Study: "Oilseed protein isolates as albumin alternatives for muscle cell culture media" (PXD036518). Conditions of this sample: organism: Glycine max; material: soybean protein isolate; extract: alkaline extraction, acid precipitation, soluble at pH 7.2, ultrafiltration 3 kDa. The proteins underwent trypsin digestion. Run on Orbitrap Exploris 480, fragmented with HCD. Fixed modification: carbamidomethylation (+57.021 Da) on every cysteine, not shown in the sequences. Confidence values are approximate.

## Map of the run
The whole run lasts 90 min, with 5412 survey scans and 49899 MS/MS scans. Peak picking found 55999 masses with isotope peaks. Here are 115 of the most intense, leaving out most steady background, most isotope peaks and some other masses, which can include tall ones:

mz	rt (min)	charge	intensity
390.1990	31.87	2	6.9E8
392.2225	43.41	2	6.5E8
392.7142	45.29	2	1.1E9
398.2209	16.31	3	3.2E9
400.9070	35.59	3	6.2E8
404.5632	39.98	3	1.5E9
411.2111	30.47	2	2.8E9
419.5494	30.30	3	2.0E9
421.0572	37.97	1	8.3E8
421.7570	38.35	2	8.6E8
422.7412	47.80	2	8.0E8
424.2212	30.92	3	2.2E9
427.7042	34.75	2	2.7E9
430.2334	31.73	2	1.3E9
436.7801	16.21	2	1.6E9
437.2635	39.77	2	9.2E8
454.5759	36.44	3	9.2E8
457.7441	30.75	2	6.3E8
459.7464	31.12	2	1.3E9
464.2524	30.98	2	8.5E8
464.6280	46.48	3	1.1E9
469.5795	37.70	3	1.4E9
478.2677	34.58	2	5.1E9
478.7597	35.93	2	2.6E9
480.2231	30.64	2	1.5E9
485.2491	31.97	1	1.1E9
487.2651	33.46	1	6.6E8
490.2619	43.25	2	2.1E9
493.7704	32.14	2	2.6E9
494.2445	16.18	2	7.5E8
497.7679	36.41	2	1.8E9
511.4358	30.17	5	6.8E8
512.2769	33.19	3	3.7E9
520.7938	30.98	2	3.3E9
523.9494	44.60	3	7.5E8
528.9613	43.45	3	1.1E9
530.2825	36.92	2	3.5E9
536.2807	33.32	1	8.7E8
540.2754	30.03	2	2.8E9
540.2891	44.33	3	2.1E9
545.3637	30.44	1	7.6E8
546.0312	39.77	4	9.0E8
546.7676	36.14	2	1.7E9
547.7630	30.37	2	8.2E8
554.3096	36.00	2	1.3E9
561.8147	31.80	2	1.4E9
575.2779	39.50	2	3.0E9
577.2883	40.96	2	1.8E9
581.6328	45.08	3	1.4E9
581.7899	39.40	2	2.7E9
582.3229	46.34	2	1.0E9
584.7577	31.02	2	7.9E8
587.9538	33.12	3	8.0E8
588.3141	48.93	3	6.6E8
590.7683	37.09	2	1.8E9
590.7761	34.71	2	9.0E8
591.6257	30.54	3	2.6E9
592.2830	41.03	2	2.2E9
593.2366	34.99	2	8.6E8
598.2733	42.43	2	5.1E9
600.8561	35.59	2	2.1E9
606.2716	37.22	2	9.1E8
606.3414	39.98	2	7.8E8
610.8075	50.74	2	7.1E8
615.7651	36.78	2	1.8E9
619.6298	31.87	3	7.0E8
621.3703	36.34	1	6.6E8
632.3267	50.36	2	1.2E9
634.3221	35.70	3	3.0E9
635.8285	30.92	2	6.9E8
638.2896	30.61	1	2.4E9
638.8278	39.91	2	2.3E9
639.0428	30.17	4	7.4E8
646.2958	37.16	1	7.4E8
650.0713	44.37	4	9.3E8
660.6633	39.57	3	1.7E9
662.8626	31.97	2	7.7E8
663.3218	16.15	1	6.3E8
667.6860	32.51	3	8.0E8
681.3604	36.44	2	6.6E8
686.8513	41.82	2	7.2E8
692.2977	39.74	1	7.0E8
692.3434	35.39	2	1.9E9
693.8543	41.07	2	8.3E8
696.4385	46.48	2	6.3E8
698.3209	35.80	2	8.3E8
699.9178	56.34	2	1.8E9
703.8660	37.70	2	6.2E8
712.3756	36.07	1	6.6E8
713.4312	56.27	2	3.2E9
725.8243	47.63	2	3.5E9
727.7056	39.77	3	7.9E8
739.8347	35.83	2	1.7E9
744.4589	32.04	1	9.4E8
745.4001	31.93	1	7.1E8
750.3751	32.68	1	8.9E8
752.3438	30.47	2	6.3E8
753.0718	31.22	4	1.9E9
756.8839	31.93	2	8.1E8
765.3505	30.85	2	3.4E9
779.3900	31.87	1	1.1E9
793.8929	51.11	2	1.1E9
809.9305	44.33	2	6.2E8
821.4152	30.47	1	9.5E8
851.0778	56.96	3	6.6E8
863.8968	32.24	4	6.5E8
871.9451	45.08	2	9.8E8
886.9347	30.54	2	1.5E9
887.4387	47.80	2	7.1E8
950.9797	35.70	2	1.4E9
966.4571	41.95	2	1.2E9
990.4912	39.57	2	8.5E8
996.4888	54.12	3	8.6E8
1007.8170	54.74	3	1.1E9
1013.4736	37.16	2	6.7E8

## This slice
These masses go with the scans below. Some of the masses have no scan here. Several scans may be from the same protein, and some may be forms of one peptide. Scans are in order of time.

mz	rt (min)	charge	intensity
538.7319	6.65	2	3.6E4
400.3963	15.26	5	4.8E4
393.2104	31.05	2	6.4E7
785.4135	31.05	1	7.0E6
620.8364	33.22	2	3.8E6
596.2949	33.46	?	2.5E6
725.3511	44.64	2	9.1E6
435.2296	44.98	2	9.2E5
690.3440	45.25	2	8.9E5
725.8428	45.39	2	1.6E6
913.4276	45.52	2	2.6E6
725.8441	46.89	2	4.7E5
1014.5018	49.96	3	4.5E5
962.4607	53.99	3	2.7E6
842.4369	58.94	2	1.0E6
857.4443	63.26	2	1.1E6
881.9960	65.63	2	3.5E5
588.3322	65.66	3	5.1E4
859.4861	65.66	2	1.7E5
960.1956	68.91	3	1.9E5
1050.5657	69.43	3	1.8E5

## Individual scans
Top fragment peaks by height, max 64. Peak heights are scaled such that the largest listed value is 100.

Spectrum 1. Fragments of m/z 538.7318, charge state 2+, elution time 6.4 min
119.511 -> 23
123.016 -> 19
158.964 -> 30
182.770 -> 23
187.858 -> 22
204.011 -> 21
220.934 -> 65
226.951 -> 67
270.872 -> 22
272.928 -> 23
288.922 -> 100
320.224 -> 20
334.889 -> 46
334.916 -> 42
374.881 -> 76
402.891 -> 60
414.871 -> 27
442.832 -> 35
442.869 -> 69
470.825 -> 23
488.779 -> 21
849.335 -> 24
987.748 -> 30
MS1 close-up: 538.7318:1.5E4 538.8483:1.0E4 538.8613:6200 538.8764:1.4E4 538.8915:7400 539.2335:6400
Peak assignments: -
Proposed sequence: no confident match

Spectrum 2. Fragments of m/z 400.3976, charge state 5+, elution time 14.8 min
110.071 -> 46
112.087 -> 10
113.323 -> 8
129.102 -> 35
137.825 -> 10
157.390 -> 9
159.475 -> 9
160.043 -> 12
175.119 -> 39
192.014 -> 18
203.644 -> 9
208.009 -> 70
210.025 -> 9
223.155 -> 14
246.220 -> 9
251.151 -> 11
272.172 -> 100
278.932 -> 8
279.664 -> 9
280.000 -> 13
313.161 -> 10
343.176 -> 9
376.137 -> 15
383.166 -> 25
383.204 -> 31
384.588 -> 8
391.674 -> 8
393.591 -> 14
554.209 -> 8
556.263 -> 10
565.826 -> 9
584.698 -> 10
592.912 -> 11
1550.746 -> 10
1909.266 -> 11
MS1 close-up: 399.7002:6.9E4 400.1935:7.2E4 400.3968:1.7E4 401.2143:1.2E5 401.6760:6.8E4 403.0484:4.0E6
Peak assignments: -
Proposed sequence: no reliable match

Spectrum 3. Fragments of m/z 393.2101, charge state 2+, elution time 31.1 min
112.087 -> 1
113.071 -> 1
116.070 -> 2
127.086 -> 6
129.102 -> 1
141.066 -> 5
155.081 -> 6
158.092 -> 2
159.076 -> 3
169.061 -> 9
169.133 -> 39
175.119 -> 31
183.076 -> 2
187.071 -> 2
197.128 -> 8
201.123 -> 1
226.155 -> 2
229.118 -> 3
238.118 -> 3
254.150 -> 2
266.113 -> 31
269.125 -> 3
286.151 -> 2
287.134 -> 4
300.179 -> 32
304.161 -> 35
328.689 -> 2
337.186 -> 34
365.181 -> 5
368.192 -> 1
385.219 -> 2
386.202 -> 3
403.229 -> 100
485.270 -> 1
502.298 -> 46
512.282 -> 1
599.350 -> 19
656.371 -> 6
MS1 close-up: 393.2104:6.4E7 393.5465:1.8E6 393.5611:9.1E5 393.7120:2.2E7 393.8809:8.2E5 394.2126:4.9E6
Peak assignments: 112.087 -> Imm-R-NH3; 127.086 -> int. GP-CO; 155.081 -> int. GP; 158.092 -> y1-NH3; 159.076 -> a2; 169.061 -> b2-H2O; 169.133 -> int. PV-CO; 175.119 -> y1; 187.071 -> b2; 197.128 -> int. PV; 201.123 -> int. VE-CO; 229.118 -> int. VE; 254.150 -> int. GPV; 266.113 -> b3-H2O; 286.151 -> y2-H2O; 287.134 -> y2-NH3; 300.179 -> y5++; 304.161 -> y2; 328.689 -> y6++; 365.181 -> b4-H2O; 385.219 -> y3-H2O; 386.202 -> y3-NH3; 403.229 -> y3; 485.270 -> y4-NH3; 502.298 -> y4; 599.350 -> y5; 656.371 -> y6
Proposed sequence: EGPVVER
Posterior probability: 99%

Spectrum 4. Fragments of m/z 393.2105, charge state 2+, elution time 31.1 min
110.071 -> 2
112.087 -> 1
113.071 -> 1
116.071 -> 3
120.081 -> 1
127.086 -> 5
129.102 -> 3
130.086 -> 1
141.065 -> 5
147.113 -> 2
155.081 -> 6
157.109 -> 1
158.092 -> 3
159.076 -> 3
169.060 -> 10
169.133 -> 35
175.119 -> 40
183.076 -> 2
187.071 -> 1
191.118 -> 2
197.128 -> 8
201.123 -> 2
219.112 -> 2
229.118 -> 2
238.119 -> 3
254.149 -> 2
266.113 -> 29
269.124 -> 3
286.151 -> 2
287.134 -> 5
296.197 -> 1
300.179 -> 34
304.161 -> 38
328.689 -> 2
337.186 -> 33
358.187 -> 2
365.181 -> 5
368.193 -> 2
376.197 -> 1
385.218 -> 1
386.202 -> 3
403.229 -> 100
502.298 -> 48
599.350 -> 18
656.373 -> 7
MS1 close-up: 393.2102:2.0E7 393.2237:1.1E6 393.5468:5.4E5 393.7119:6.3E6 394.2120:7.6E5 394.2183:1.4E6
Same precursor as scan 3 and at about the same time. The peaks in common include that scan's y1, y2, y3, y4, y5, y5++, y6 and y6++.
Peak assignments: 112.087 -> Imm-R-NH3; 127.086 -> int. GP-CO; 155.081 -> int. GP; 157.109 -> y1-H2O; 158.092 -> y1-NH3; 159.076 -> a2; 169.060 -> b2-H2O; 169.133 -> int. PV-CO; 175.119 -> y1; 187.071 -> b2; 197.128 -> int. PV; 201.123 -> int. VE-CO; 229.118 -> int. VE; 254.149 -> int. GPV; 266.113 -> b3-H2O; 286.151 -> y2-H2O; 287.134 -> y2-NH3; 296.197 -> int. PVV; 300.179 -> y5++; 304.161 -> y2; 328.689 -> y6++; 365.181 -> b4-H2O; 385.218 -> y3-H2O; 386.202 -> y3-NH3; 403.229 -> y3; 502.298 -> y4; 599.350 -> y5; 656.373 -> y6
Proposed sequence: EGPVVER
Posterior probability: 99%

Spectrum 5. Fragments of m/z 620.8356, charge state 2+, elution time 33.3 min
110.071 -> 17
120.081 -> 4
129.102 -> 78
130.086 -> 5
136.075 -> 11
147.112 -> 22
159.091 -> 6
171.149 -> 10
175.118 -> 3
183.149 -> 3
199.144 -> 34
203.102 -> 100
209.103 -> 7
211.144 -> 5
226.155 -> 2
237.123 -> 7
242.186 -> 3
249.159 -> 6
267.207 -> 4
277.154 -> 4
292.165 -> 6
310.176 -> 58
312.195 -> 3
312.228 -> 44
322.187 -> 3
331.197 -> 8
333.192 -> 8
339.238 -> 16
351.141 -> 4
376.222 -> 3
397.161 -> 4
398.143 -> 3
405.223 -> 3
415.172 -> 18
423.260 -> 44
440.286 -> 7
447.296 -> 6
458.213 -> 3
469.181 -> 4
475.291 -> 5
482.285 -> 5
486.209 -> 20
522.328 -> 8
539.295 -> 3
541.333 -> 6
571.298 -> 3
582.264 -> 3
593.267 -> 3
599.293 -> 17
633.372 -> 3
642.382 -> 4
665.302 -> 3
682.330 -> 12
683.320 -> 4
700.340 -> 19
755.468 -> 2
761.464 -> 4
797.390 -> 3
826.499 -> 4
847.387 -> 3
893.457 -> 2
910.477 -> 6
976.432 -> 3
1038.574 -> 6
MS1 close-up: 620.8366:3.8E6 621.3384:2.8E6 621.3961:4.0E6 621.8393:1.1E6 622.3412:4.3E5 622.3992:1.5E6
Peak assignments: 110.071 -> Imm-H; 136.075 -> Imm-Y; 203.102 -> y2; 322.187 -> int. HAI; 331.197 -> y3; 339.238 -> int. PLK; 397.161 -> b3-H2O; 398.143 -> b3-NH3; 415.172 -> b3; 440.286 -> int. TPLK; 458.213 -> a4; 469.181 -> b4-NH3; 482.285 -> y9++; 486.209 -> b4; 541.333 -> y5; 571.298 -> a5; 582.264 -> b5-NH3; 599.293 -> b5; 642.382 -> y6; 682.330 -> b6-H2O; 683.320 -> b6-NH3; 700.340 -> b6; 755.468 -> y7; 797.390 -> b7; 826.499 -> y8; 893.457 -> b8-NH3; 910.477 -> b8; 1038.574 -> b9
Proposed sequence: YNHAITPLKPS
Posterior probability: 99%

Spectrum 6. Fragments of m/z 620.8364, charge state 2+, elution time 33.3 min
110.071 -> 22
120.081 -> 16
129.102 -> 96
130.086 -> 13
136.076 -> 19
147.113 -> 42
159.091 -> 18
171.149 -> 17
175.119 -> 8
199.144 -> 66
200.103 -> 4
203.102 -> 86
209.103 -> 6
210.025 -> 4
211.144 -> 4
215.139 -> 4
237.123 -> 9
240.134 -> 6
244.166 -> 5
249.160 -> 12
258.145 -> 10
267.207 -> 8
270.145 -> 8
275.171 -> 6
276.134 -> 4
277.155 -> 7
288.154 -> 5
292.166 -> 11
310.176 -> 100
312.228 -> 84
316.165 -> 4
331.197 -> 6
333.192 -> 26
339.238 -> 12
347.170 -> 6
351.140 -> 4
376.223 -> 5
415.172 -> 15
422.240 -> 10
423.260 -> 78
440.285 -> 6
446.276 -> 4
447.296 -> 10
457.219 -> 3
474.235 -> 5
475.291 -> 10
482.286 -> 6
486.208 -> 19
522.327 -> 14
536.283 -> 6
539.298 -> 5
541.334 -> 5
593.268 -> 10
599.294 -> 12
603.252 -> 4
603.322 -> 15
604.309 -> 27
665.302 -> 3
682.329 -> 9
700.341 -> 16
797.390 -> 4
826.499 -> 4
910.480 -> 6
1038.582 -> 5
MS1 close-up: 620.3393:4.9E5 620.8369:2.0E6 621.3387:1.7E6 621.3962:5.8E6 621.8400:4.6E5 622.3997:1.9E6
Same precursor as scan 5 and at about the same time. Shared peaks include scan 5's b7, b8, b9, y2, y3, y5, y8 and y9++.
Peak assignments: 110.071 -> Imm-H; 136.076 -> Imm-Y; 203.102 -> y2; 331.197 -> y3; 339.238 -> int. PLK; 415.172 -> b3; 440.285 -> int. TPLK; 482.286 -> y9++; 486.208 -> b4; 541.334 -> y5; 599.294 -> b5; 682.329 -> b6-H2O; 700.341 -> b6; 797.390 -> b7; 826.499 -> y8; 910.480 -> b8; 1038.582 -> b9
Proposed sequence: YNHAITPLKPS
Posterior probability: 99%

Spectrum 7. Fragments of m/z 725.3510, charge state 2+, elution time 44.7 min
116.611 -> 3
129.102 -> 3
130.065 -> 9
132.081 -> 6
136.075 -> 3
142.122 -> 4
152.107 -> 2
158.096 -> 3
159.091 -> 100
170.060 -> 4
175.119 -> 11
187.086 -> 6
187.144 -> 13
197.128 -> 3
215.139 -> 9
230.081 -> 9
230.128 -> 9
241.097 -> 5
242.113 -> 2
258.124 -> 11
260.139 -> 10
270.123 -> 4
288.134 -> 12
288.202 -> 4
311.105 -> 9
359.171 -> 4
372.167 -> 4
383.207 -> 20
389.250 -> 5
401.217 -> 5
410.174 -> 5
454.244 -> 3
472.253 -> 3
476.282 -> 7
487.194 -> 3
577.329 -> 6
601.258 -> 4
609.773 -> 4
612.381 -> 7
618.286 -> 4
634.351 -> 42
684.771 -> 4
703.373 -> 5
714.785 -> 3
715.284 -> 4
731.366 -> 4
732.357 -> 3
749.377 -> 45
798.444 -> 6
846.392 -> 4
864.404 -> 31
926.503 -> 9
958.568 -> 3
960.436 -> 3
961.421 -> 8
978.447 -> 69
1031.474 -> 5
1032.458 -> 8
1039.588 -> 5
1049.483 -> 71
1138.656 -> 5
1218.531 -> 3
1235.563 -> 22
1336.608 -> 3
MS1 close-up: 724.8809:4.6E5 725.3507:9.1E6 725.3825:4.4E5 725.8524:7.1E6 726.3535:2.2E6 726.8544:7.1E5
Peak assignments: 159.091 -> Imm-W; 175.119 -> y1; 187.144 -> a2; 197.128 -> b2-H2O; 215.139 -> b2; 230.128 -> int. WA-CO; 258.124 -> int. WA; 260.139 -> int. TW-CO; 270.123 -> int. TW-H2O; 288.134 -> int. TW; 288.202 -> y2; 359.171 -> int. TWA; 372.167 -> int. WAN; 383.207 -> b3-H2O; 389.250 -> y3; 401.217 -> b3; 454.244 -> b4-H2O; 472.253 -> b4; 476.282 -> y4; 487.194 -> int. WAND; 577.329 -> y5; 609.773 -> y11-NH3++; 618.286 -> y11++; 634.351 -> y6; 731.366 -> y7-H2O; 732.357 -> y7-NH3; 749.377 -> y7; 846.392 -> y8-H2O; 864.404 -> y8; 960.436 -> y9-H2O; 961.421 -> y9-NH3; 978.447 -> y9; 1031.474 -> y10-H2O; 1032.458 -> y10-NH3; 1049.483 -> y10; 1218.531 -> y11-NH3; 1235.563 -> y11; 1336.608 -> y12
Proposed sequence: LTWANDDGTSTIR
Posterior probability: 99%

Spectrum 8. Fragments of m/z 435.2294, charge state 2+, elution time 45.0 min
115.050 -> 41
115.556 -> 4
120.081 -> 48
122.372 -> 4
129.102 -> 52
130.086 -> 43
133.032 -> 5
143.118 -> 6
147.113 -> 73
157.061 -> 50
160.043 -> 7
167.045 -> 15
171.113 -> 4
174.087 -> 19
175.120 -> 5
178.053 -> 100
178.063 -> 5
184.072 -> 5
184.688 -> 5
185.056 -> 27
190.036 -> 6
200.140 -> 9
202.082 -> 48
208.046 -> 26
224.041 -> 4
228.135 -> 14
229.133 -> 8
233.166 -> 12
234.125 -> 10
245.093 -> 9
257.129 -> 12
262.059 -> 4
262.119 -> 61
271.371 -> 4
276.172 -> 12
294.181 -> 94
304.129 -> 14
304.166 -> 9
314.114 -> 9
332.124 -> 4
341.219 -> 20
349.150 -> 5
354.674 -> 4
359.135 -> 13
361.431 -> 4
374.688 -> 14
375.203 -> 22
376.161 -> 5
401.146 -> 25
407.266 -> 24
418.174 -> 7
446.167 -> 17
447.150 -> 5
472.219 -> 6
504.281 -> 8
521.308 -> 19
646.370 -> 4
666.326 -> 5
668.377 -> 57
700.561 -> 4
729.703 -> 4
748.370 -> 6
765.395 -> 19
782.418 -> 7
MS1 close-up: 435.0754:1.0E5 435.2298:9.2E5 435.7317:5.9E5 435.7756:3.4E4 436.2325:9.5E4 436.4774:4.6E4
Peak assignments: 120.081 -> Imm-F; 129.102 -> y1-H2O; 130.086 -> y1-NH3; 147.113 -> y1; 174.087 -> a2; 184.072 -> b2-H2O; 185.056 -> b2-NH3; 200.140 -> int. NI-CO; 202.082 -> b2; 228.135 -> int. NI; 234.125 -> int. NF-CO; 262.119 -> int. NF; 276.172 -> y2-H2O; 294.181 -> y2; 332.124 -> b3-NH3; 349.150 -> b3; 375.203 -> int. FNI; 376.161 -> int. NFN; 407.266 -> y3; 446.167 -> b4-NH3; 504.281 -> y4-NH3; 521.308 -> y4; 668.377 -> y5; 765.395 -> y6-NH3; 782.418 -> y6
Proposed sequence: SNFNIFK
Posterior probability: 99%

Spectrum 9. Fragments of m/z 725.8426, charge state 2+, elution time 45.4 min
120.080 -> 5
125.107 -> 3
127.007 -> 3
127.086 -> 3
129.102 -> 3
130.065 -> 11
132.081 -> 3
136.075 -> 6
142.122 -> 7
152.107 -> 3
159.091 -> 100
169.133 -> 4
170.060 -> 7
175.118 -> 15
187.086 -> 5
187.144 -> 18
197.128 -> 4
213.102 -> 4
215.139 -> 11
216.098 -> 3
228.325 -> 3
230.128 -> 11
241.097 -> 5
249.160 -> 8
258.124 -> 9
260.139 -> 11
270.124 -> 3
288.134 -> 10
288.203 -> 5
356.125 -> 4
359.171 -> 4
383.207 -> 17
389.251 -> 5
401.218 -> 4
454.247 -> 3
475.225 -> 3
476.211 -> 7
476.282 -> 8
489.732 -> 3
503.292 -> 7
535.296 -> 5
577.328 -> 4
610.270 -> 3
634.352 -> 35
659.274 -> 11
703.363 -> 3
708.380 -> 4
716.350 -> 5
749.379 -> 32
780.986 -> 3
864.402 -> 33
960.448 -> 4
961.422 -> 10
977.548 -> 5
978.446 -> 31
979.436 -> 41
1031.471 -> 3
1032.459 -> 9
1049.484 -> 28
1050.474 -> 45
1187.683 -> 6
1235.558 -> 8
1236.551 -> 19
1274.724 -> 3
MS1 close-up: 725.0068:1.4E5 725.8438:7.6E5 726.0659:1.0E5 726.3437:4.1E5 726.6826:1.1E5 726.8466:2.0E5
Compared with scan 7, this peptide measures about 0.98 Da heavier. Shared peaks include scan 7's y1, y2, y3, y4, y5, y6, y7 and y8. Shifted by that mass: that scan's y9 to 979.436, y10 to 1050.474, y11 to 1236.551.
Peak assignments: 159.091 -> Imm-W; 175.118 -> y1; 187.144 -> a2; 197.128 -> b2-H2O; 215.139 -> b2; 230.128 -> int. WA-CO; 258.124 -> int. WA; 260.139 -> int. TW-CO; 270.124 -> int. TW-H2O; 288.134 -> int. TW; 288.203 -> y2; 359.171 -> int. TWA; 383.207 -> b3-H2O; 389.251 -> y3; 401.218 -> b3; 454.247 -> b4-H2O; 476.282 -> y4; 577.328 -> y5; 610.270 -> y11-NH3++; 634.352 -> y6; 749.379 -> y7; 864.402 -> y8; 961.422 -> y9-H2O; 979.436 -> y9; 1032.459 -> y10-H2O; 1050.474 -> y10; 1236.551 -> y11
Proposed sequence: LTWAN(+0.98)DDGTSTIR
Posterior probability: 95%

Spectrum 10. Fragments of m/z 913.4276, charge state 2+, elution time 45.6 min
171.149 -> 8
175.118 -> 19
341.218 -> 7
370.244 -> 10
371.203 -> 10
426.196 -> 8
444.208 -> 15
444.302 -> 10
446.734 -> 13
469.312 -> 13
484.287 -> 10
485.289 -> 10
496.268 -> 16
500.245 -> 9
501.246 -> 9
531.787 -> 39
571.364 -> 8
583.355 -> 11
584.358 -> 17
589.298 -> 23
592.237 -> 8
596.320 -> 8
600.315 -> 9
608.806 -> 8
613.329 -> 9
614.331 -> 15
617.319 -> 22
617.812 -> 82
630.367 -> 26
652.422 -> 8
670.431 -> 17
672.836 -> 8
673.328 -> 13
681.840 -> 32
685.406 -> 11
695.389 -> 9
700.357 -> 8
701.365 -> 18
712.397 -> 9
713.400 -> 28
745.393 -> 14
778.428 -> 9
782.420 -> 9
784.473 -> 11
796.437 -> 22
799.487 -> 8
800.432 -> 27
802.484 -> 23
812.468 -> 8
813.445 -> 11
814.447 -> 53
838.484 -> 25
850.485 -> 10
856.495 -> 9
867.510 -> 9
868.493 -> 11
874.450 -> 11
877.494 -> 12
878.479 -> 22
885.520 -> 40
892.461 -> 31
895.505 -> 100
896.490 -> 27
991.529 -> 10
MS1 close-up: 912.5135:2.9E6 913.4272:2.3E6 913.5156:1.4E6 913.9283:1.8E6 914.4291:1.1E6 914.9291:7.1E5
Peak assignments: -
Proposed sequence: no confident match

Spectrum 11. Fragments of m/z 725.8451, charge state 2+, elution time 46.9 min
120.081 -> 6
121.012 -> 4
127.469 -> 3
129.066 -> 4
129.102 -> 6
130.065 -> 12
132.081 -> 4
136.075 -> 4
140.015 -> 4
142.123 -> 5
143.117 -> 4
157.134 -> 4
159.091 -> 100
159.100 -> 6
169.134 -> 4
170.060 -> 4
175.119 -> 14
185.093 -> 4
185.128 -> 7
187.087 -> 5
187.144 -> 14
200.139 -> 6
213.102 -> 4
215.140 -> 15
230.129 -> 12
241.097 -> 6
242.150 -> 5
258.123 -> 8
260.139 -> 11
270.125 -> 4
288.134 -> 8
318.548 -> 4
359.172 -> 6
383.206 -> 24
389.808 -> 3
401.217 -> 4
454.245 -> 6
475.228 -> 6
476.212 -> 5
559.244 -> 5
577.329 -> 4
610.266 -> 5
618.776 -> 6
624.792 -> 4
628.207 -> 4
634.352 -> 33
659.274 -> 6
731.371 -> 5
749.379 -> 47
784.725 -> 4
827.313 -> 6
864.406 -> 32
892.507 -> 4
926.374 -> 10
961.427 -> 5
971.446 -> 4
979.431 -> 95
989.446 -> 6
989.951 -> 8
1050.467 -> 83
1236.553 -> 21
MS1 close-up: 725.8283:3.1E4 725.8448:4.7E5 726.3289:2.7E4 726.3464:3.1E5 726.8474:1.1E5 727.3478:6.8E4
The same precursor as scan 9. The peaks in common include that scan's y1, y5, y6, y7, y8, y9, y10 and y11.
Peak assignments: 159.091 -> Imm-W; 175.119 -> y1; 187.144 -> a2; 215.140 -> b2; 230.129 -> int. WA-CO; 258.123 -> int. WA; 260.139 -> int. TW-CO; 270.125 -> int. TW-H2O; 288.134 -> int. TW; 359.172 -> int. TWA; 383.206 -> b3-H2O; 401.217 -> b3; 454.245 -> b4-H2O; 577.329 -> y5; 610.266 -> y11-NH3++; 618.776 -> y11++; 634.352 -> y6; 731.371 -> y7-H2O; 749.379 -> y7; 864.406 -> y8; 961.427 -> y9-H2O; 979.431 -> y9; 1050.467 -> y10; 1236.553 -> y11
Proposed sequence: LTWAN(+0.98)DDGTSTIR
Posterior probability: 99%

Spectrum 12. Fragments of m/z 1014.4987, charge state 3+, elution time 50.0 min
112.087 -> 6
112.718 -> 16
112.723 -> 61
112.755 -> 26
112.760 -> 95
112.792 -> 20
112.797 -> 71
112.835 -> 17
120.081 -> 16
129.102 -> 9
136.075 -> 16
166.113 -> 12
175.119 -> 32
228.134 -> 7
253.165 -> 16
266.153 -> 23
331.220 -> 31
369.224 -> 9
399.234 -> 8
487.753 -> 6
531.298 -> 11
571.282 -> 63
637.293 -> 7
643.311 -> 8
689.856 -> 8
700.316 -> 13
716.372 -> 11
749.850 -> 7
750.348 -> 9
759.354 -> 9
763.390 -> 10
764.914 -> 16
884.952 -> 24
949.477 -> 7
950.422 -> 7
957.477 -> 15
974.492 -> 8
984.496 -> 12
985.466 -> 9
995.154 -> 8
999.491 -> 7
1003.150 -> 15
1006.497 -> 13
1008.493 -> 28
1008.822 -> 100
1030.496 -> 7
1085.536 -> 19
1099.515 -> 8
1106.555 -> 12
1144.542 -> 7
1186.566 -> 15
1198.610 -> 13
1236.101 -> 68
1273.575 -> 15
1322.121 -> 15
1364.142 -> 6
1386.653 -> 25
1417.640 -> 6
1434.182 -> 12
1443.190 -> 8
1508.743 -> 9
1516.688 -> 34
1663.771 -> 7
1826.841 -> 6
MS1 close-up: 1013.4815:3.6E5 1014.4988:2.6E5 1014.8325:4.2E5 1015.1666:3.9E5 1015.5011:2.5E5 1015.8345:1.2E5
Peak assignments: 112.087 -> Imm-R-NH3; 120.081 -> Imm-F; 136.075 -> Imm-Y; 166.113 -> y2++; 175.119 -> y1; 228.134 -> int. LN; 253.165 -> b2-NH3; 266.153 -> y4++; 331.220 -> y2; 399.234 -> b3; 487.753 -> y8++; 531.298 -> y4; 571.282 -> b5; 637.293 -> b11++; 643.311 -> y5-NH3; 689.856 -> y11++; 700.316 -> b13-H2O++; 749.850 -> b14-H2O++; 750.348 -> b14-NH3++; 763.390 -> y12++; 884.952 -> y15++; 949.477 -> y16++; 957.477 -> y8-NH3; 974.492 -> y8; 1006.497 -> y17++; 1008.493 -> precursor-H2O+++; 1008.822 -> precursor-NH3+++; 1030.496 -> b9; 1085.536 -> y9-NH3; 1106.555 -> y19++; 1144.542 -> b10; 1186.566 -> y20++; 1198.610 -> y10-NH3; 1236.101 -> y21++; 1273.575 -> b11; 1322.121 -> y23++; 1386.653 -> y24++; 1417.640 -> b13; 1434.182 -> b25++; 1508.743 -> y12-NH3; 1663.771 -> b15; 1826.841 -> b16
Proposed sequence: LREGDVCSLNEGSVFYIQSNLEAERR
Posterior probability: 99%

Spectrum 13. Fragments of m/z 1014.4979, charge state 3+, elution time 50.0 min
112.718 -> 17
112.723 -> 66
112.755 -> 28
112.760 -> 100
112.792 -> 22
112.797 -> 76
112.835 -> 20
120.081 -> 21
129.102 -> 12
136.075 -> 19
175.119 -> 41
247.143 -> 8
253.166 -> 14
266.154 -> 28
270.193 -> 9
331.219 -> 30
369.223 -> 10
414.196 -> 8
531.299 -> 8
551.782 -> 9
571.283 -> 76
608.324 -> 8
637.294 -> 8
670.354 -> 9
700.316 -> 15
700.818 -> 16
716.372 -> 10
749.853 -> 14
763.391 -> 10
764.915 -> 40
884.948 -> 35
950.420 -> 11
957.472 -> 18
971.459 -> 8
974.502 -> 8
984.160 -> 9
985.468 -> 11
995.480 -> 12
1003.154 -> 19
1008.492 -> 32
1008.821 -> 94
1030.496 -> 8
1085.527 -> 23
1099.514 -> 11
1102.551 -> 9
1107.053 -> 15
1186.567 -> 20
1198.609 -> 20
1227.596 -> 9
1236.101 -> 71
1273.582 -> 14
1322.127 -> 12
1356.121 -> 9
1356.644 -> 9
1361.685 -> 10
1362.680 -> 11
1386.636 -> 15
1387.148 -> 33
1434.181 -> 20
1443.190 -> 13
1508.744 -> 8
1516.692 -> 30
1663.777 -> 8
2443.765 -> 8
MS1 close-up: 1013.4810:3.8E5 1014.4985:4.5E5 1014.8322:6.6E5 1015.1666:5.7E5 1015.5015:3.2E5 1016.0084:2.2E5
Same precursor as scan 12 and at about the same time. The peaks in common include scan 12's y4++, y8, y12++, y15++, y20++, y21++, y23++ and y24++.
Peak assignments: 120.081 -> Imm-F; 136.075 -> Imm-Y; 175.119 -> y1; 247.143 -> int. VF; 253.166 -> b2-NH3; 266.154 -> y4++; 270.193 -> b2; 331.219 -> y2; 414.196 -> int. LNEG; 531.299 -> y4; 551.782 -> y9++; 571.283 -> b5; 608.324 -> y10++; 637.294 -> b11++; 670.354 -> b6; 700.316 -> b13-H2O++; 700.818 -> b13-H2O++ isotope; 749.853 -> b14-H2O++; 763.391 -> y12++; 884.948 -> y15++; 957.472 -> y8-NH3; 974.502 -> y8; 1008.492 -> precursor-H2O+++; 1008.821 -> precursor-NH3+++; 1030.496 -> b9; 1085.527 -> y9-NH3; 1102.551 -> y9; 1186.567 -> y20++; 1198.609 -> y10-NH3; 1227.596 -> y21-NH3++; 1236.101 -> y21++; 1273.582 -> b11; 1322.127 -> y23++; 1356.121 -> b24++; 1361.685 -> y11-NH3; 1362.680 -> y11-NH3 isotope; 1386.636 -> y24++; 1387.148 -> y24++ isotope; 1434.181 -> b25++; 1508.744 -> y12-NH3; 1516.692 -> b14; 1663.777 -> b15
Proposed sequence: LREGDVCSLNEGSVFYIQSNLEAERR
Posterior probability: 99%

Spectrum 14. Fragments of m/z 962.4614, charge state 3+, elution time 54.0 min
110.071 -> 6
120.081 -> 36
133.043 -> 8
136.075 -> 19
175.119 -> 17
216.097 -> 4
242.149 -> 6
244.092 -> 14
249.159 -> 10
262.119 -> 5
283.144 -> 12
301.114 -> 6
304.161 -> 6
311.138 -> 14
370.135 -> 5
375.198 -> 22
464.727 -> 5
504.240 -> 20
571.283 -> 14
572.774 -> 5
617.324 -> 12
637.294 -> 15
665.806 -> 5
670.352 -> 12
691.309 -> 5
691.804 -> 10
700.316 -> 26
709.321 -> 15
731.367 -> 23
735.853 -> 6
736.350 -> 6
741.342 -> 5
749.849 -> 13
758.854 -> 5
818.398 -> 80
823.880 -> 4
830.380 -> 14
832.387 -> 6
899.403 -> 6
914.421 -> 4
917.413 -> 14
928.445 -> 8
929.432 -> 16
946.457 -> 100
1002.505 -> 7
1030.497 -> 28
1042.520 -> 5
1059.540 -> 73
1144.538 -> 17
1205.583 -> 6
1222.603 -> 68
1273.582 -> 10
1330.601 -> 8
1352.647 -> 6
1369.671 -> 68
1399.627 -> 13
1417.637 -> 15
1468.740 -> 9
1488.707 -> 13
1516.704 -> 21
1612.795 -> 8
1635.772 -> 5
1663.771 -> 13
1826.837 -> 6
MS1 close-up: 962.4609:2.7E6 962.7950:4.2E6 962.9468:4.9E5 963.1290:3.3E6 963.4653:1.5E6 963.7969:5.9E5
Against scan 13, the neutral mass is about 156.11 Da lighter. Recurring here: scan 13's b5, b6, b9, b11, b11++, b14, b15 and y1. Shifted by that mass: scan 13's y4 to 375.198 (y3 here), y8 to 818.398 (y7 here), y9 to 946.457 (y8 here).
Peak assignments: 120.081 -> Imm-F; 133.043 -> Imm-C(cam); 136.075 -> Imm-Y; 175.119 -> y1; 216.097 -> int. QS; 242.149 -> int. IQ; 244.092 -> int. NE; 283.144 -> int. FY-CO; 301.114 -> int. NEG; 304.161 -> y2; 311.138 -> int. FY; 375.198 -> y3; 464.727 -> y8-H2O++; 504.240 -> y4; 571.283 -> b5; 572.774 -> b10++; 617.324 -> y5; 637.294 -> b11++; 665.806 -> b12++; 670.352 -> b6; 700.316 -> b13-H2O++; 709.321 -> b13++; 731.367 -> y6; 749.849 -> b14-H2O++; 758.854 -> b14++; 818.398 -> y7; 823.880 -> b15-NH3++; 830.380 -> b7; 832.387 -> b15++; 899.403 -> b8-H2O; 917.413 -> b8; 928.445 -> y16++; 929.432 -> y8-NH3; 946.457 -> y8; 1002.505 -> a9; 1030.497 -> b9; 1042.520 -> y9-NH3; 1059.540 -> y9; 1144.538 -> b10; 1205.583 -> y10-NH3; 1222.603 -> y10; 1273.582 -> b11; 1330.601 -> b12; 1352.647 -> y11-NH3; 1369.671 -> y11; 1399.627 -> b13-H2O; 1417.637 -> b13; 1468.740 -> y12; 1488.707 -> a14; 1516.704 -> b14; 1612.795 -> y14; 1635.772 -> a15; 1663.771 -> b15; 1826.837 -> b16
Proposed sequence: LREGDVCSLNEGSVFYIQSNLEAER
Posterior probability: 99%

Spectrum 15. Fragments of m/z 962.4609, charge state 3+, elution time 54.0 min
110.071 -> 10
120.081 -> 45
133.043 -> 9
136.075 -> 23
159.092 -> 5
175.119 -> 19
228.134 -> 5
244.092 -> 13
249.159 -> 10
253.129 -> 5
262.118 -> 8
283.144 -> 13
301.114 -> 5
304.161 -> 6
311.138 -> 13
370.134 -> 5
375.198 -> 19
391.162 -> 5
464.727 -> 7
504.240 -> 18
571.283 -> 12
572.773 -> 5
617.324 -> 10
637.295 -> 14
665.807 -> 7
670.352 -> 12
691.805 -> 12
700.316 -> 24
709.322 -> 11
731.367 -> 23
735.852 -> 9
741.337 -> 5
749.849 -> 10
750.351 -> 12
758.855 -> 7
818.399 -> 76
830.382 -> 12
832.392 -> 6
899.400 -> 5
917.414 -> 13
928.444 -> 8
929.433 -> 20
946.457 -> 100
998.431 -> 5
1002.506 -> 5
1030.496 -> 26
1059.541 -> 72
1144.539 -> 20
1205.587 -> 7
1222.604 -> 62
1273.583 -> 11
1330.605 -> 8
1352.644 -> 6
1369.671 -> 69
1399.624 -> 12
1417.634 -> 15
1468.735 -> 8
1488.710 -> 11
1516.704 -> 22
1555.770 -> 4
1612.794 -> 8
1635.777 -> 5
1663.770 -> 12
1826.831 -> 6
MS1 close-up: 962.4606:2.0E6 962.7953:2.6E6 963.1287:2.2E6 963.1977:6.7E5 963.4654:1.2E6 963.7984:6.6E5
Same precursor as scan 14 and at about the same time. Shared peaks include scan 14's y7, y8, y9, y10, y11, y12, y14 and y16++.
Peak assignments: 120.081 -> Imm-F; 133.043 -> Imm-C(cam); 136.075 -> Imm-Y; 175.119 -> y1; 228.134 -> int. LN; 244.092 -> int. NE; 283.144 -> int. FY-CO; 301.114 -> int. NEG; 304.161 -> y2; 311.138 -> int. FY; 375.198 -> y3; 464.727 -> y8-H2O++; 504.240 -> y4; 571.283 -> b5; 572.773 -> b10++; 617.324 -> y5; 637.295 -> b11++; 665.807 -> b12++; 670.352 -> b6; 700.316 -> b13-H2O++; 709.322 -> b13++; 731.367 -> y6; 749.849 -> b14-H2O++; 750.351 -> b14-H2O++ isotope; 758.855 -> b14++; 818.399 -> y7; 830.382 -> b7; 832.392 -> b15++; 899.400 -> b8-H2O; 917.414 -> b8; 928.444 -> y16++; 929.433 -> y8-NH3; 946.457 -> y8; 1002.506 -> a9; 1030.496 -> b9; 1059.541 -> y9; 1144.539 -> b10; 1205.587 -> y10-NH3; 1222.604 -> y10; 1273.583 -> b11; 1330.605 -> b12; 1352.644 -> y11-NH3; 1369.671 -> y11; 1399.624 -> b13-H2O; 1417.634 -> b13; 1468.735 -> y12; 1488.710 -> a14; 1516.704 -> b14; 1555.770 -> y13; 1612.794 -> y14; 1635.777 -> a15; 1663.770 -> b15; 1826.831 -> b16
Proposed sequence: LREGDVCSLNEGSVFYIQSNLEAER
Posterior probability: 99%

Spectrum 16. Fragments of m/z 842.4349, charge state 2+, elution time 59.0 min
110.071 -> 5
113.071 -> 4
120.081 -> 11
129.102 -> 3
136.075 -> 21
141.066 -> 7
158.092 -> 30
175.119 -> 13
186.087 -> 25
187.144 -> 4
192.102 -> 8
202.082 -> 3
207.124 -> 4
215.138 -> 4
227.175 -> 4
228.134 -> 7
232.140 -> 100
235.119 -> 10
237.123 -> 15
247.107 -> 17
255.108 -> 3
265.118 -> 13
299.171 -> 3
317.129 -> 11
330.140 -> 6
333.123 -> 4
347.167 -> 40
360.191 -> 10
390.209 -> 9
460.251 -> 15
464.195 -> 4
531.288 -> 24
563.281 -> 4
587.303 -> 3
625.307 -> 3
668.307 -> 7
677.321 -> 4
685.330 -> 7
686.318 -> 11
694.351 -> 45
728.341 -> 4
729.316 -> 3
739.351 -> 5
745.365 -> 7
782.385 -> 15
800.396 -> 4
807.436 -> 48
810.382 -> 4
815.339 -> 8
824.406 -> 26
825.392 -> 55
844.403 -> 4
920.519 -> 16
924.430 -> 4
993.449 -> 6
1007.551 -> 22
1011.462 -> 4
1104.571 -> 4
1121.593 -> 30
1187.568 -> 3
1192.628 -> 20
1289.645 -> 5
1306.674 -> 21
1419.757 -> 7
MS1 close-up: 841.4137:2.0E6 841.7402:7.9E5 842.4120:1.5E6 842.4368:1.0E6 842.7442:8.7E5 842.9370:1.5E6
Peak assignments: 120.081 -> Imm-F; 136.075 -> Imm-Y; 158.092 -> y1-NH3; 175.119 -> y1; 563.281 -> b6; 677.321 -> b7; 920.519 -> y7; 1007.551 -> y8; 1104.571 -> y9-NH3; 1121.593 -> y9
Proposed sequence: AVSAAYNSRTRGQFR
Posterior probability: 40%
Close rivals: another sequence or form, 60%

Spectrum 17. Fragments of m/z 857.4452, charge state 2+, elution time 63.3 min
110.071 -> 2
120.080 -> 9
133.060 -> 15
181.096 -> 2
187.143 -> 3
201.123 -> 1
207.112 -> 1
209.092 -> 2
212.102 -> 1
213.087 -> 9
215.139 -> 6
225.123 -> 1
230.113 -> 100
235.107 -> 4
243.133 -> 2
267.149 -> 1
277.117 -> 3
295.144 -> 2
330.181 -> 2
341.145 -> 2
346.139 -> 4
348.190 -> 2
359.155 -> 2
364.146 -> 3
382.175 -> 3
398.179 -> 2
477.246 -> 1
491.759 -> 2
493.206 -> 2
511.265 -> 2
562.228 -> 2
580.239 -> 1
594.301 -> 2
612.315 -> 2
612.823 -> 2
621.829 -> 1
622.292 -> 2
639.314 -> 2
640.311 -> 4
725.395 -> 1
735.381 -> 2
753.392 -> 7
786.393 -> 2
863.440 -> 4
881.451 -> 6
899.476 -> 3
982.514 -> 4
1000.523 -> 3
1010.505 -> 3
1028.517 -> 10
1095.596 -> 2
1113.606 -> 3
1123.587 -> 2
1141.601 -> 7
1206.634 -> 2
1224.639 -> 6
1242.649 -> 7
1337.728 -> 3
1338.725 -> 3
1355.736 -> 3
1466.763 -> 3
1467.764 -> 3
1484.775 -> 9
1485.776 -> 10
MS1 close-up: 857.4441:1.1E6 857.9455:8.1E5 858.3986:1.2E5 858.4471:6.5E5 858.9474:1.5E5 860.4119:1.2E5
Peak assignments: 110.071 -> Imm-H; 120.080 -> Imm-F; 133.060 -> y1; 212.102 -> y2-H2O; 213.087 -> y2-NH3; 215.139 -> a2; 225.123 -> b2-H2O; 230.113 -> y2; 243.133 -> b2; 341.145 -> y3-H2O; 359.155 -> y3; 398.179 -> int. PYH; 511.265 -> int. LPYH; 612.315 -> a5; 612.823 -> b10-H2O++; 621.829 -> b10++; 622.292 -> b5-H2O; 640.311 -> b5; 725.395 -> a6; 735.381 -> b6-H2O; 753.392 -> b6; 786.393 -> int. PYHLQF; 863.440 -> b7-H2O; 881.451 -> b7; 1000.523 -> a8; 1010.505 -> b8-H2O; 1028.517 -> b8; 1113.606 -> a9; 1123.587 -> b9-H2O; 1141.601 -> b9; 1224.639 -> b10-H2O; 1242.649 -> b10; 1337.728 -> b11-H2O; 1338.725 -> b11-H2O isotope; 1355.736 -> b11; 1466.763 -> b12-H2O; 1467.764 -> b12-H2O isotope; 1484.775 -> b12; 1485.776 -> b12 isotope
Proposed sequence: ELPYHLQFITLEPN
Posterior probability: 98%

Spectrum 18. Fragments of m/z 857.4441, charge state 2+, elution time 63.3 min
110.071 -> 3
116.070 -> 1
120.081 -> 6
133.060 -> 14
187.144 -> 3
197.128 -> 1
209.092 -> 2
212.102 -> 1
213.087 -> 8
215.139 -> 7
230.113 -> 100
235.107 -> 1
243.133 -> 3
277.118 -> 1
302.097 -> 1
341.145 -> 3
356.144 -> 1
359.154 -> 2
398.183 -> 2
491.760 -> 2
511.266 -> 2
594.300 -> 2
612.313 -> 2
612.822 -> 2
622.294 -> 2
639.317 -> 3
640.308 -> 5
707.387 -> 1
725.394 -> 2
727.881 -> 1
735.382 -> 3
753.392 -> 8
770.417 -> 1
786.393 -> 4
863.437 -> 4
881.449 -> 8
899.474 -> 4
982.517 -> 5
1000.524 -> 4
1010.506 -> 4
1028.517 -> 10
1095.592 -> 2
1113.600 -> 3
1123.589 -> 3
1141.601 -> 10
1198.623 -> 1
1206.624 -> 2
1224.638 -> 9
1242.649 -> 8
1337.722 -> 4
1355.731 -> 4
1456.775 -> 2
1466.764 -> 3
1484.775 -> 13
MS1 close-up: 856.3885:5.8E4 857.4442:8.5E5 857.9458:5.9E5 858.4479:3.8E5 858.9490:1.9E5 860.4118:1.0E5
Same precursor as scan 17 and at about the same time. Recurring here: scan 17's b8, b9, b10, b11, b12, y1, y2 and y3.
Peak assignments: 110.071 -> Imm-H; 120.081 -> Imm-F; 133.060 -> y1; 212.102 -> y2-H2O; 213.087 -> y2-NH3; 215.139 -> a2; 230.113 -> y2; 243.133 -> b2; 341.145 -> y3-H2O; 359.154 -> y3; 398.183 -> int. PYH; 511.266 -> int. LPYH; 612.313 -> a5; 612.822 -> b10-H2O++; 622.294 -> b5-H2O; 640.308 -> b5; 725.394 -> a6; 735.382 -> b6-H2O; 753.392 -> b6; 786.393 -> int. PYHLQF; 863.437 -> b7-H2O; 881.449 -> b7; 1000.524 -> a8; 1010.506 -> b8-H2O; 1028.517 -> b8; 1113.600 -> a9; 1123.589 -> b9-H2O; 1141.601 -> b9; 1224.638 -> b10-H2O; 1242.649 -> b10; 1337.722 -> b11-H2O; 1355.731 -> b11; 1456.775 -> a12; 1466.764 -> b12-H2O; 1484.775 -> b12
Proposed sequence: ELPYHLQFITLEPN
Posterior probability: 99%

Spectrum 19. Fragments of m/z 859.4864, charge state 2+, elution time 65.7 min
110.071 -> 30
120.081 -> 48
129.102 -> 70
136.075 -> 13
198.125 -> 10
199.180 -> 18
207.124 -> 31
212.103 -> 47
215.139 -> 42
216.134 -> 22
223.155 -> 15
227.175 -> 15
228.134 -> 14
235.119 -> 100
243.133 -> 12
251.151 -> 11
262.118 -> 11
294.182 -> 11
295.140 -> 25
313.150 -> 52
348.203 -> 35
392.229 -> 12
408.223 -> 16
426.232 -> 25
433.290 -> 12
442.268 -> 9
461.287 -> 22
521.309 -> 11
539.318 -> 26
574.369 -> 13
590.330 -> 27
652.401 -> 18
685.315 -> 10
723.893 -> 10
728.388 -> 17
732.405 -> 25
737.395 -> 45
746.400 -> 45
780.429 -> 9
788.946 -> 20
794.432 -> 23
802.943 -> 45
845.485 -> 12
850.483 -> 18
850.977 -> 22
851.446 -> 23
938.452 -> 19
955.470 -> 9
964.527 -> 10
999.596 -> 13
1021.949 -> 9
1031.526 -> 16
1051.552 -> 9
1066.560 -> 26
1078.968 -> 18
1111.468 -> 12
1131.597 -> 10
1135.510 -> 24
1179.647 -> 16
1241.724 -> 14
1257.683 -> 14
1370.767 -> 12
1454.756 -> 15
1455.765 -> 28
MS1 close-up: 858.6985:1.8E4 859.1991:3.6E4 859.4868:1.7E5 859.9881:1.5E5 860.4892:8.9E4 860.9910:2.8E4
Peak assignments: 110.071 -> Imm-H; 223.155 -> a2; 251.151 -> b2; 348.203 -> b3; 433.290 -> a4; 461.287 -> b4; 574.369 -> b5; 850.483 -> precursor-H2O++; 850.977 -> precursor-NH3++; 1031.526 -> y8; 1257.683 -> y10; 1370.767 -> y11
Proposed sequence: HLPLILGSPRLWCR
Posterior probability: 90%

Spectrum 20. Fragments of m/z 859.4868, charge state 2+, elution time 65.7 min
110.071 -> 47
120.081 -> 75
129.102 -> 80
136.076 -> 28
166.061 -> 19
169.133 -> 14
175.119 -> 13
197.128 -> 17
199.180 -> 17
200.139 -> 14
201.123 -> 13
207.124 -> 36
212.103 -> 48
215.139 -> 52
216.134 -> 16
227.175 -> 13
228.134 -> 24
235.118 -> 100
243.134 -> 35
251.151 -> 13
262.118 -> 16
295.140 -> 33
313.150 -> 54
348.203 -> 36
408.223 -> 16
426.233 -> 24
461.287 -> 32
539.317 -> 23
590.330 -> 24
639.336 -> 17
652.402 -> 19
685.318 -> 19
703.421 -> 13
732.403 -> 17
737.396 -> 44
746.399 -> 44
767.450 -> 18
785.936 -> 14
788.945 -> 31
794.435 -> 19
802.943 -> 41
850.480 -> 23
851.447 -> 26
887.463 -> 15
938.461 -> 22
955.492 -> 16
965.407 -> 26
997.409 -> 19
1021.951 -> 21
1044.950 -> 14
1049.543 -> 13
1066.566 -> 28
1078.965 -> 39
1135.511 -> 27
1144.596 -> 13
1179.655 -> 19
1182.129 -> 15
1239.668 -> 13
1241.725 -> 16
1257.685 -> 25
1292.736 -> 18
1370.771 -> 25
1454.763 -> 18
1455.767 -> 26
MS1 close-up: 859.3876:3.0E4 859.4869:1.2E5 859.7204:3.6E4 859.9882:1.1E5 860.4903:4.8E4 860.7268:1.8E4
The same precursor as scan 19 and at about the same time. Recurring here: scan 19's b2, b3, b4, y10 and y11.
Peak assignments: 110.071 -> Imm-H; 175.119 -> y1; 251.151 -> b2; 348.203 -> b3; 461.287 -> b4; 850.480 -> precursor-H2O++; 887.463 -> y6; 1144.596 -> y9; 1239.668 -> y10-H2O; 1257.685 -> y10; 1370.771 -> y11
Proposed sequence: HLPLILGSPRLWCR
Posterior probability: 90%

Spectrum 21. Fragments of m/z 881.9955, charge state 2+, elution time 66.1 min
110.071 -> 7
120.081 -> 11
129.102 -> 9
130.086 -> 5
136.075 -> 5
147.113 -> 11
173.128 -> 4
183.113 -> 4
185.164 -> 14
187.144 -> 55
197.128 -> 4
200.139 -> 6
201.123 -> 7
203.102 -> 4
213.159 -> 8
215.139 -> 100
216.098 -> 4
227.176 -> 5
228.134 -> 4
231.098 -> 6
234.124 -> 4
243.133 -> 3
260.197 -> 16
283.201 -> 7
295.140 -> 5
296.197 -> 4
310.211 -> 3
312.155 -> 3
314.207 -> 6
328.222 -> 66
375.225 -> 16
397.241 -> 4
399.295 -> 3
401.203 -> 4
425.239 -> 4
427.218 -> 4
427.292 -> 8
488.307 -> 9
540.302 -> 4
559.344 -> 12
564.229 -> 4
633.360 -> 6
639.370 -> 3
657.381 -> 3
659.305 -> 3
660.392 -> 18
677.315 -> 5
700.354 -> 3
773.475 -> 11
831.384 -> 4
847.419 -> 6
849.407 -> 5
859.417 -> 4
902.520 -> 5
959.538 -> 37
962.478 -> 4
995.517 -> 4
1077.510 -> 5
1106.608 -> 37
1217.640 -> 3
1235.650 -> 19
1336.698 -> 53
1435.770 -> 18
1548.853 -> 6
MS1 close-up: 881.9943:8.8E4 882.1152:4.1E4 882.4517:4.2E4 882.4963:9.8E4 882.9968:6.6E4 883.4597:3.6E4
Peak assignments: 120.081 -> Imm-F; 129.102 -> y1-H2O; 130.086 -> y1-NH3; 147.113 -> y1; 173.128 -> int. VT-CO; 183.113 -> int. VT-H2O; 185.164 -> int. LV-CO; 187.144 -> a2; 197.128 -> b2-H2O; 201.123 -> int. VT; 203.102 -> int. TE-CO; 213.159 -> int. LV; 215.139 -> b2; 227.176 -> int. LL; 231.098 -> int. TE; 243.133 -> int. EI; 260.197 -> y2; 296.197 -> int. LVT-H2O; 310.211 -> b3-H2O; 314.207 -> int. LVT; 328.222 -> b3; 375.225 -> y3; 399.295 -> a4; 401.203 -> int. GEIT; 427.292 -> b4; 488.307 -> y4; 559.344 -> y5; 639.370 -> b6-H2O; 657.381 -> b6; 660.392 -> y6; 773.475 -> y7; 902.520 -> y8; 959.538 -> y9; 1106.608 -> y10; 1217.640 -> y11-H2O; 1235.650 -> y11; 1336.698 -> y12; 1435.770 -> y13; 1548.853 -> y14
Proposed sequence: TLLVTEFGEITAIDIK
Posterior probability: 99%

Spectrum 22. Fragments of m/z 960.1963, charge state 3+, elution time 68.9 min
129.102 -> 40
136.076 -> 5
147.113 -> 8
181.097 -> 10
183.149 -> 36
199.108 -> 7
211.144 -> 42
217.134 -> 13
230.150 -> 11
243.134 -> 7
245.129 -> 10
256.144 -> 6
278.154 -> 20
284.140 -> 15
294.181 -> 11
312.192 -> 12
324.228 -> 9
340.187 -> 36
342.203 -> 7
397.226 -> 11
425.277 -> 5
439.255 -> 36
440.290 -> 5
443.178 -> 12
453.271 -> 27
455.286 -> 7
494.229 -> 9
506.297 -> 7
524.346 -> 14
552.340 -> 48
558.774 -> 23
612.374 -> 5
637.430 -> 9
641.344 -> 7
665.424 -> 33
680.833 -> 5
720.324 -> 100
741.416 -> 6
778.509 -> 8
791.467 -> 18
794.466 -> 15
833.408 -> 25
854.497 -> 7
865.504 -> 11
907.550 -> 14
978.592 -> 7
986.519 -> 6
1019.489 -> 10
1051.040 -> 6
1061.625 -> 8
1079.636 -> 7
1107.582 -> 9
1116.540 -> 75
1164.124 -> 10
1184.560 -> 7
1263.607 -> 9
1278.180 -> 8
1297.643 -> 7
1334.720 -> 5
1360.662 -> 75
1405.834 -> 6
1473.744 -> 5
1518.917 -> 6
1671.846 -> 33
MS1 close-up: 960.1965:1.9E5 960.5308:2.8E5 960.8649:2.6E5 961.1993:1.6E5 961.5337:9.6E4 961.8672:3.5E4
Peak assignments: 129.102 -> y1-H2O; 147.113 -> y1; 181.097 -> int. PT-H2O; 183.149 -> a2; 199.108 -> int. PT; 211.144 -> b2; 217.134 -> int. PF-CO; 230.150 -> int. TK; 243.134 -> int. IE; 245.129 -> int. PF; 256.144 -> int. PW-CO; 278.154 -> y2; 284.140 -> int. PW; 294.181 -> int. PTL-H2O; 312.192 -> int. PTL; 324.228 -> b3; 340.187 -> int. PIE; 342.203 -> int. IEV; 397.226 -> int. PWL; 425.277 -> a4; 439.255 -> int. PIEV; 440.290 -> int. KPTL; 443.178 -> int. PETD; 453.271 -> b4; 455.286 -> int. IEVL; 494.229 -> y4; 524.346 -> a5; 552.340 -> b5; 558.774 -> y9++; 637.430 -> a6; 641.344 -> int. PFPWL; 665.424 -> b6; 680.833 -> y11++; 720.324 -> y6; 778.509 -> b7; 833.408 -> y7; 907.550 -> b8; 978.592 -> b9; 986.519 -> y17++; 1019.489 -> y8; 1051.040 -> y18++; 1061.625 -> b10-H2O; 1079.636 -> b10; 1107.582 -> y19++; 1116.540 -> y9; 1164.124 -> y20++; 1263.607 -> y10; 1278.180 -> y22++; 1334.720 -> y23++; 1360.662 -> y11; 1405.834 -> b13; 1473.744 -> y12; 1518.917 -> b14; 1671.846 -> y14
Proposed sequence: IPIEVLLEATKPTLPFPWLPETDMK
Posterior probability: 99%

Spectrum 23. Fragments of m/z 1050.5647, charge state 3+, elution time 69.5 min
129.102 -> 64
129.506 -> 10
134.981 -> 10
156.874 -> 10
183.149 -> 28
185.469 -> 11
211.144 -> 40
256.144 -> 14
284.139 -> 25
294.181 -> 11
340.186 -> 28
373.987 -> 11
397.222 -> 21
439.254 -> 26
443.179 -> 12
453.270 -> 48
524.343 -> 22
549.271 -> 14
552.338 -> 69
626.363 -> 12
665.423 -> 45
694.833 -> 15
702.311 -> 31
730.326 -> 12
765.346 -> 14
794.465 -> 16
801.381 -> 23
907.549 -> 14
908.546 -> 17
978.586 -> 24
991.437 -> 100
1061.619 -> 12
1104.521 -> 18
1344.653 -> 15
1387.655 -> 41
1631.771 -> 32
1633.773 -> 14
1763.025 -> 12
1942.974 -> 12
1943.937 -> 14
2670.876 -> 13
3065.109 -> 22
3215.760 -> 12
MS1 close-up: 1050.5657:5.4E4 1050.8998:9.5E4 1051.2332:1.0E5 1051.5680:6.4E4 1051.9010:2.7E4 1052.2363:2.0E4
Against scan 22, the neutral mass is about 271.11 Da heavier. The peaks in common include scan 22's b2, b4, b5, b6, b8 and b9. Shifted by that mass: scan 22's y2 to 549.271 (y5 here), y4 to 765.346 (y7 here), y6 to 991.437 (y9 here), y7 to 1104.521 (y10 here), y9 to 1387.655 (y12 here).
Peak assignments: 183.149 -> a2; 211.144 -> b2; 256.144 -> int. PW-CO; 284.139 -> int. PW; 340.186 -> int. PIE; 397.222 -> int. PWL; 439.254 -> int. PIEV; 443.179 -> int. PETD; 453.270 -> b4; 524.343 -> a5; 549.271 -> y5; 552.338 -> b5; 665.423 -> b6; 702.311 -> int. PETDMK; 765.346 -> y7; 907.549 -> b8; 978.586 -> b9; 991.437 -> y9; 1061.619 -> b10-H2O; 1104.521 -> y10; 1387.655 -> y12; 1631.771 -> y14; 1763.025 -> b16; 1942.974 -> y17
Proposed sequence: IPIEVLLEATKPTLPFPWLPETDMKVDG
Posterior probability: 90%

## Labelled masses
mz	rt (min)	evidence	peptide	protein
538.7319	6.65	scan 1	unassigned	-
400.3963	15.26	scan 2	unassigned	-
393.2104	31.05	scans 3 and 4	EGPVVER	Cupin type-1 domain-containing protein (I1LHP6)
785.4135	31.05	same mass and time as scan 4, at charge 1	EGPVVER	Cupin type-1 domain-containing protein (I1LHP6)
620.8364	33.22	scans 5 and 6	YNHAITPLKPS	BMY1
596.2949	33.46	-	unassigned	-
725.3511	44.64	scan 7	LTWANDDGTSTIR	Cupin type-1 domain-containing protein (I1LHP6)
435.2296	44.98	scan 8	SNFNIFK	BMY1
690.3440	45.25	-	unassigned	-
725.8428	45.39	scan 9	LTWAN(+0.98)DDGTSTIR	Cupin type-1 domain-containing protein (I1LHP6)
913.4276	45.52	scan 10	unassigned	-
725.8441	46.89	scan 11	LTWAN(+0.98)DDGTSTIR	Cupin type-1 domain-containing protein (I1LHP6)
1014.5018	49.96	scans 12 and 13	LREGDVCSLNEGSVFYIQSNLEAERR	Cupin type-1 domain-containing protein (I1LHP6)
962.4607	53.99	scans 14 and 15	LREGDVCSLNEGSVFYIQSNLEAER	Cupin type-1 domain-containing protein (I1LHP6)
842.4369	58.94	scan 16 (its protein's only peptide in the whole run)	AVSAAYNSRTRGQFR (only a guess)	Pre-mRNA polyadenylation factor Fip1 domain-containing protein (K7MBA3), if the peptide is right (rests on one peptide)
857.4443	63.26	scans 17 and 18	ELPYHLQFITLEPN	Cupin type-1 domain-containing protein (I1LHP6)
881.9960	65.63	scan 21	TLLVTEFGEITAIDIK	Cupin type-1 domain-containing protein (I1LHP6)
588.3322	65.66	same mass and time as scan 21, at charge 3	TLLVTEFGEITAIDIK	Cupin type-1 domain-containing protein (I1LHP6)
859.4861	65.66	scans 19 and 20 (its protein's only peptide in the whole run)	HLPLILGSPRLWCR	Conserved oligomeric Golgi complex subunit 1 (A0A816I697) (rests on one peptide)
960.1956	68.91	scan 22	IPIEVLLEATKPTLPFPWLPETDMK	BMY1
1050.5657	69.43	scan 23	IPIEVLLEATKPTLPFPWLPETDMKVDG	BMY1

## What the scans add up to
- Scans 3, 4, 7, 9, 11, 12, 13, 14, 15, 17, 18 and 21: 6 peptides of Cupin type-1 domain-containing protein (LOC100813415, I1LHP6). These scans cover residues 39-45, 50-65, 70-83 and 106-144 of its 696 residues.
- Scans 5, 6, 8, 22 and 23: 4 peptides of Beta-amylase (BMY1, P10538). These scans cover residues 430-436, 455-465 and 469-496 of its 496 residues.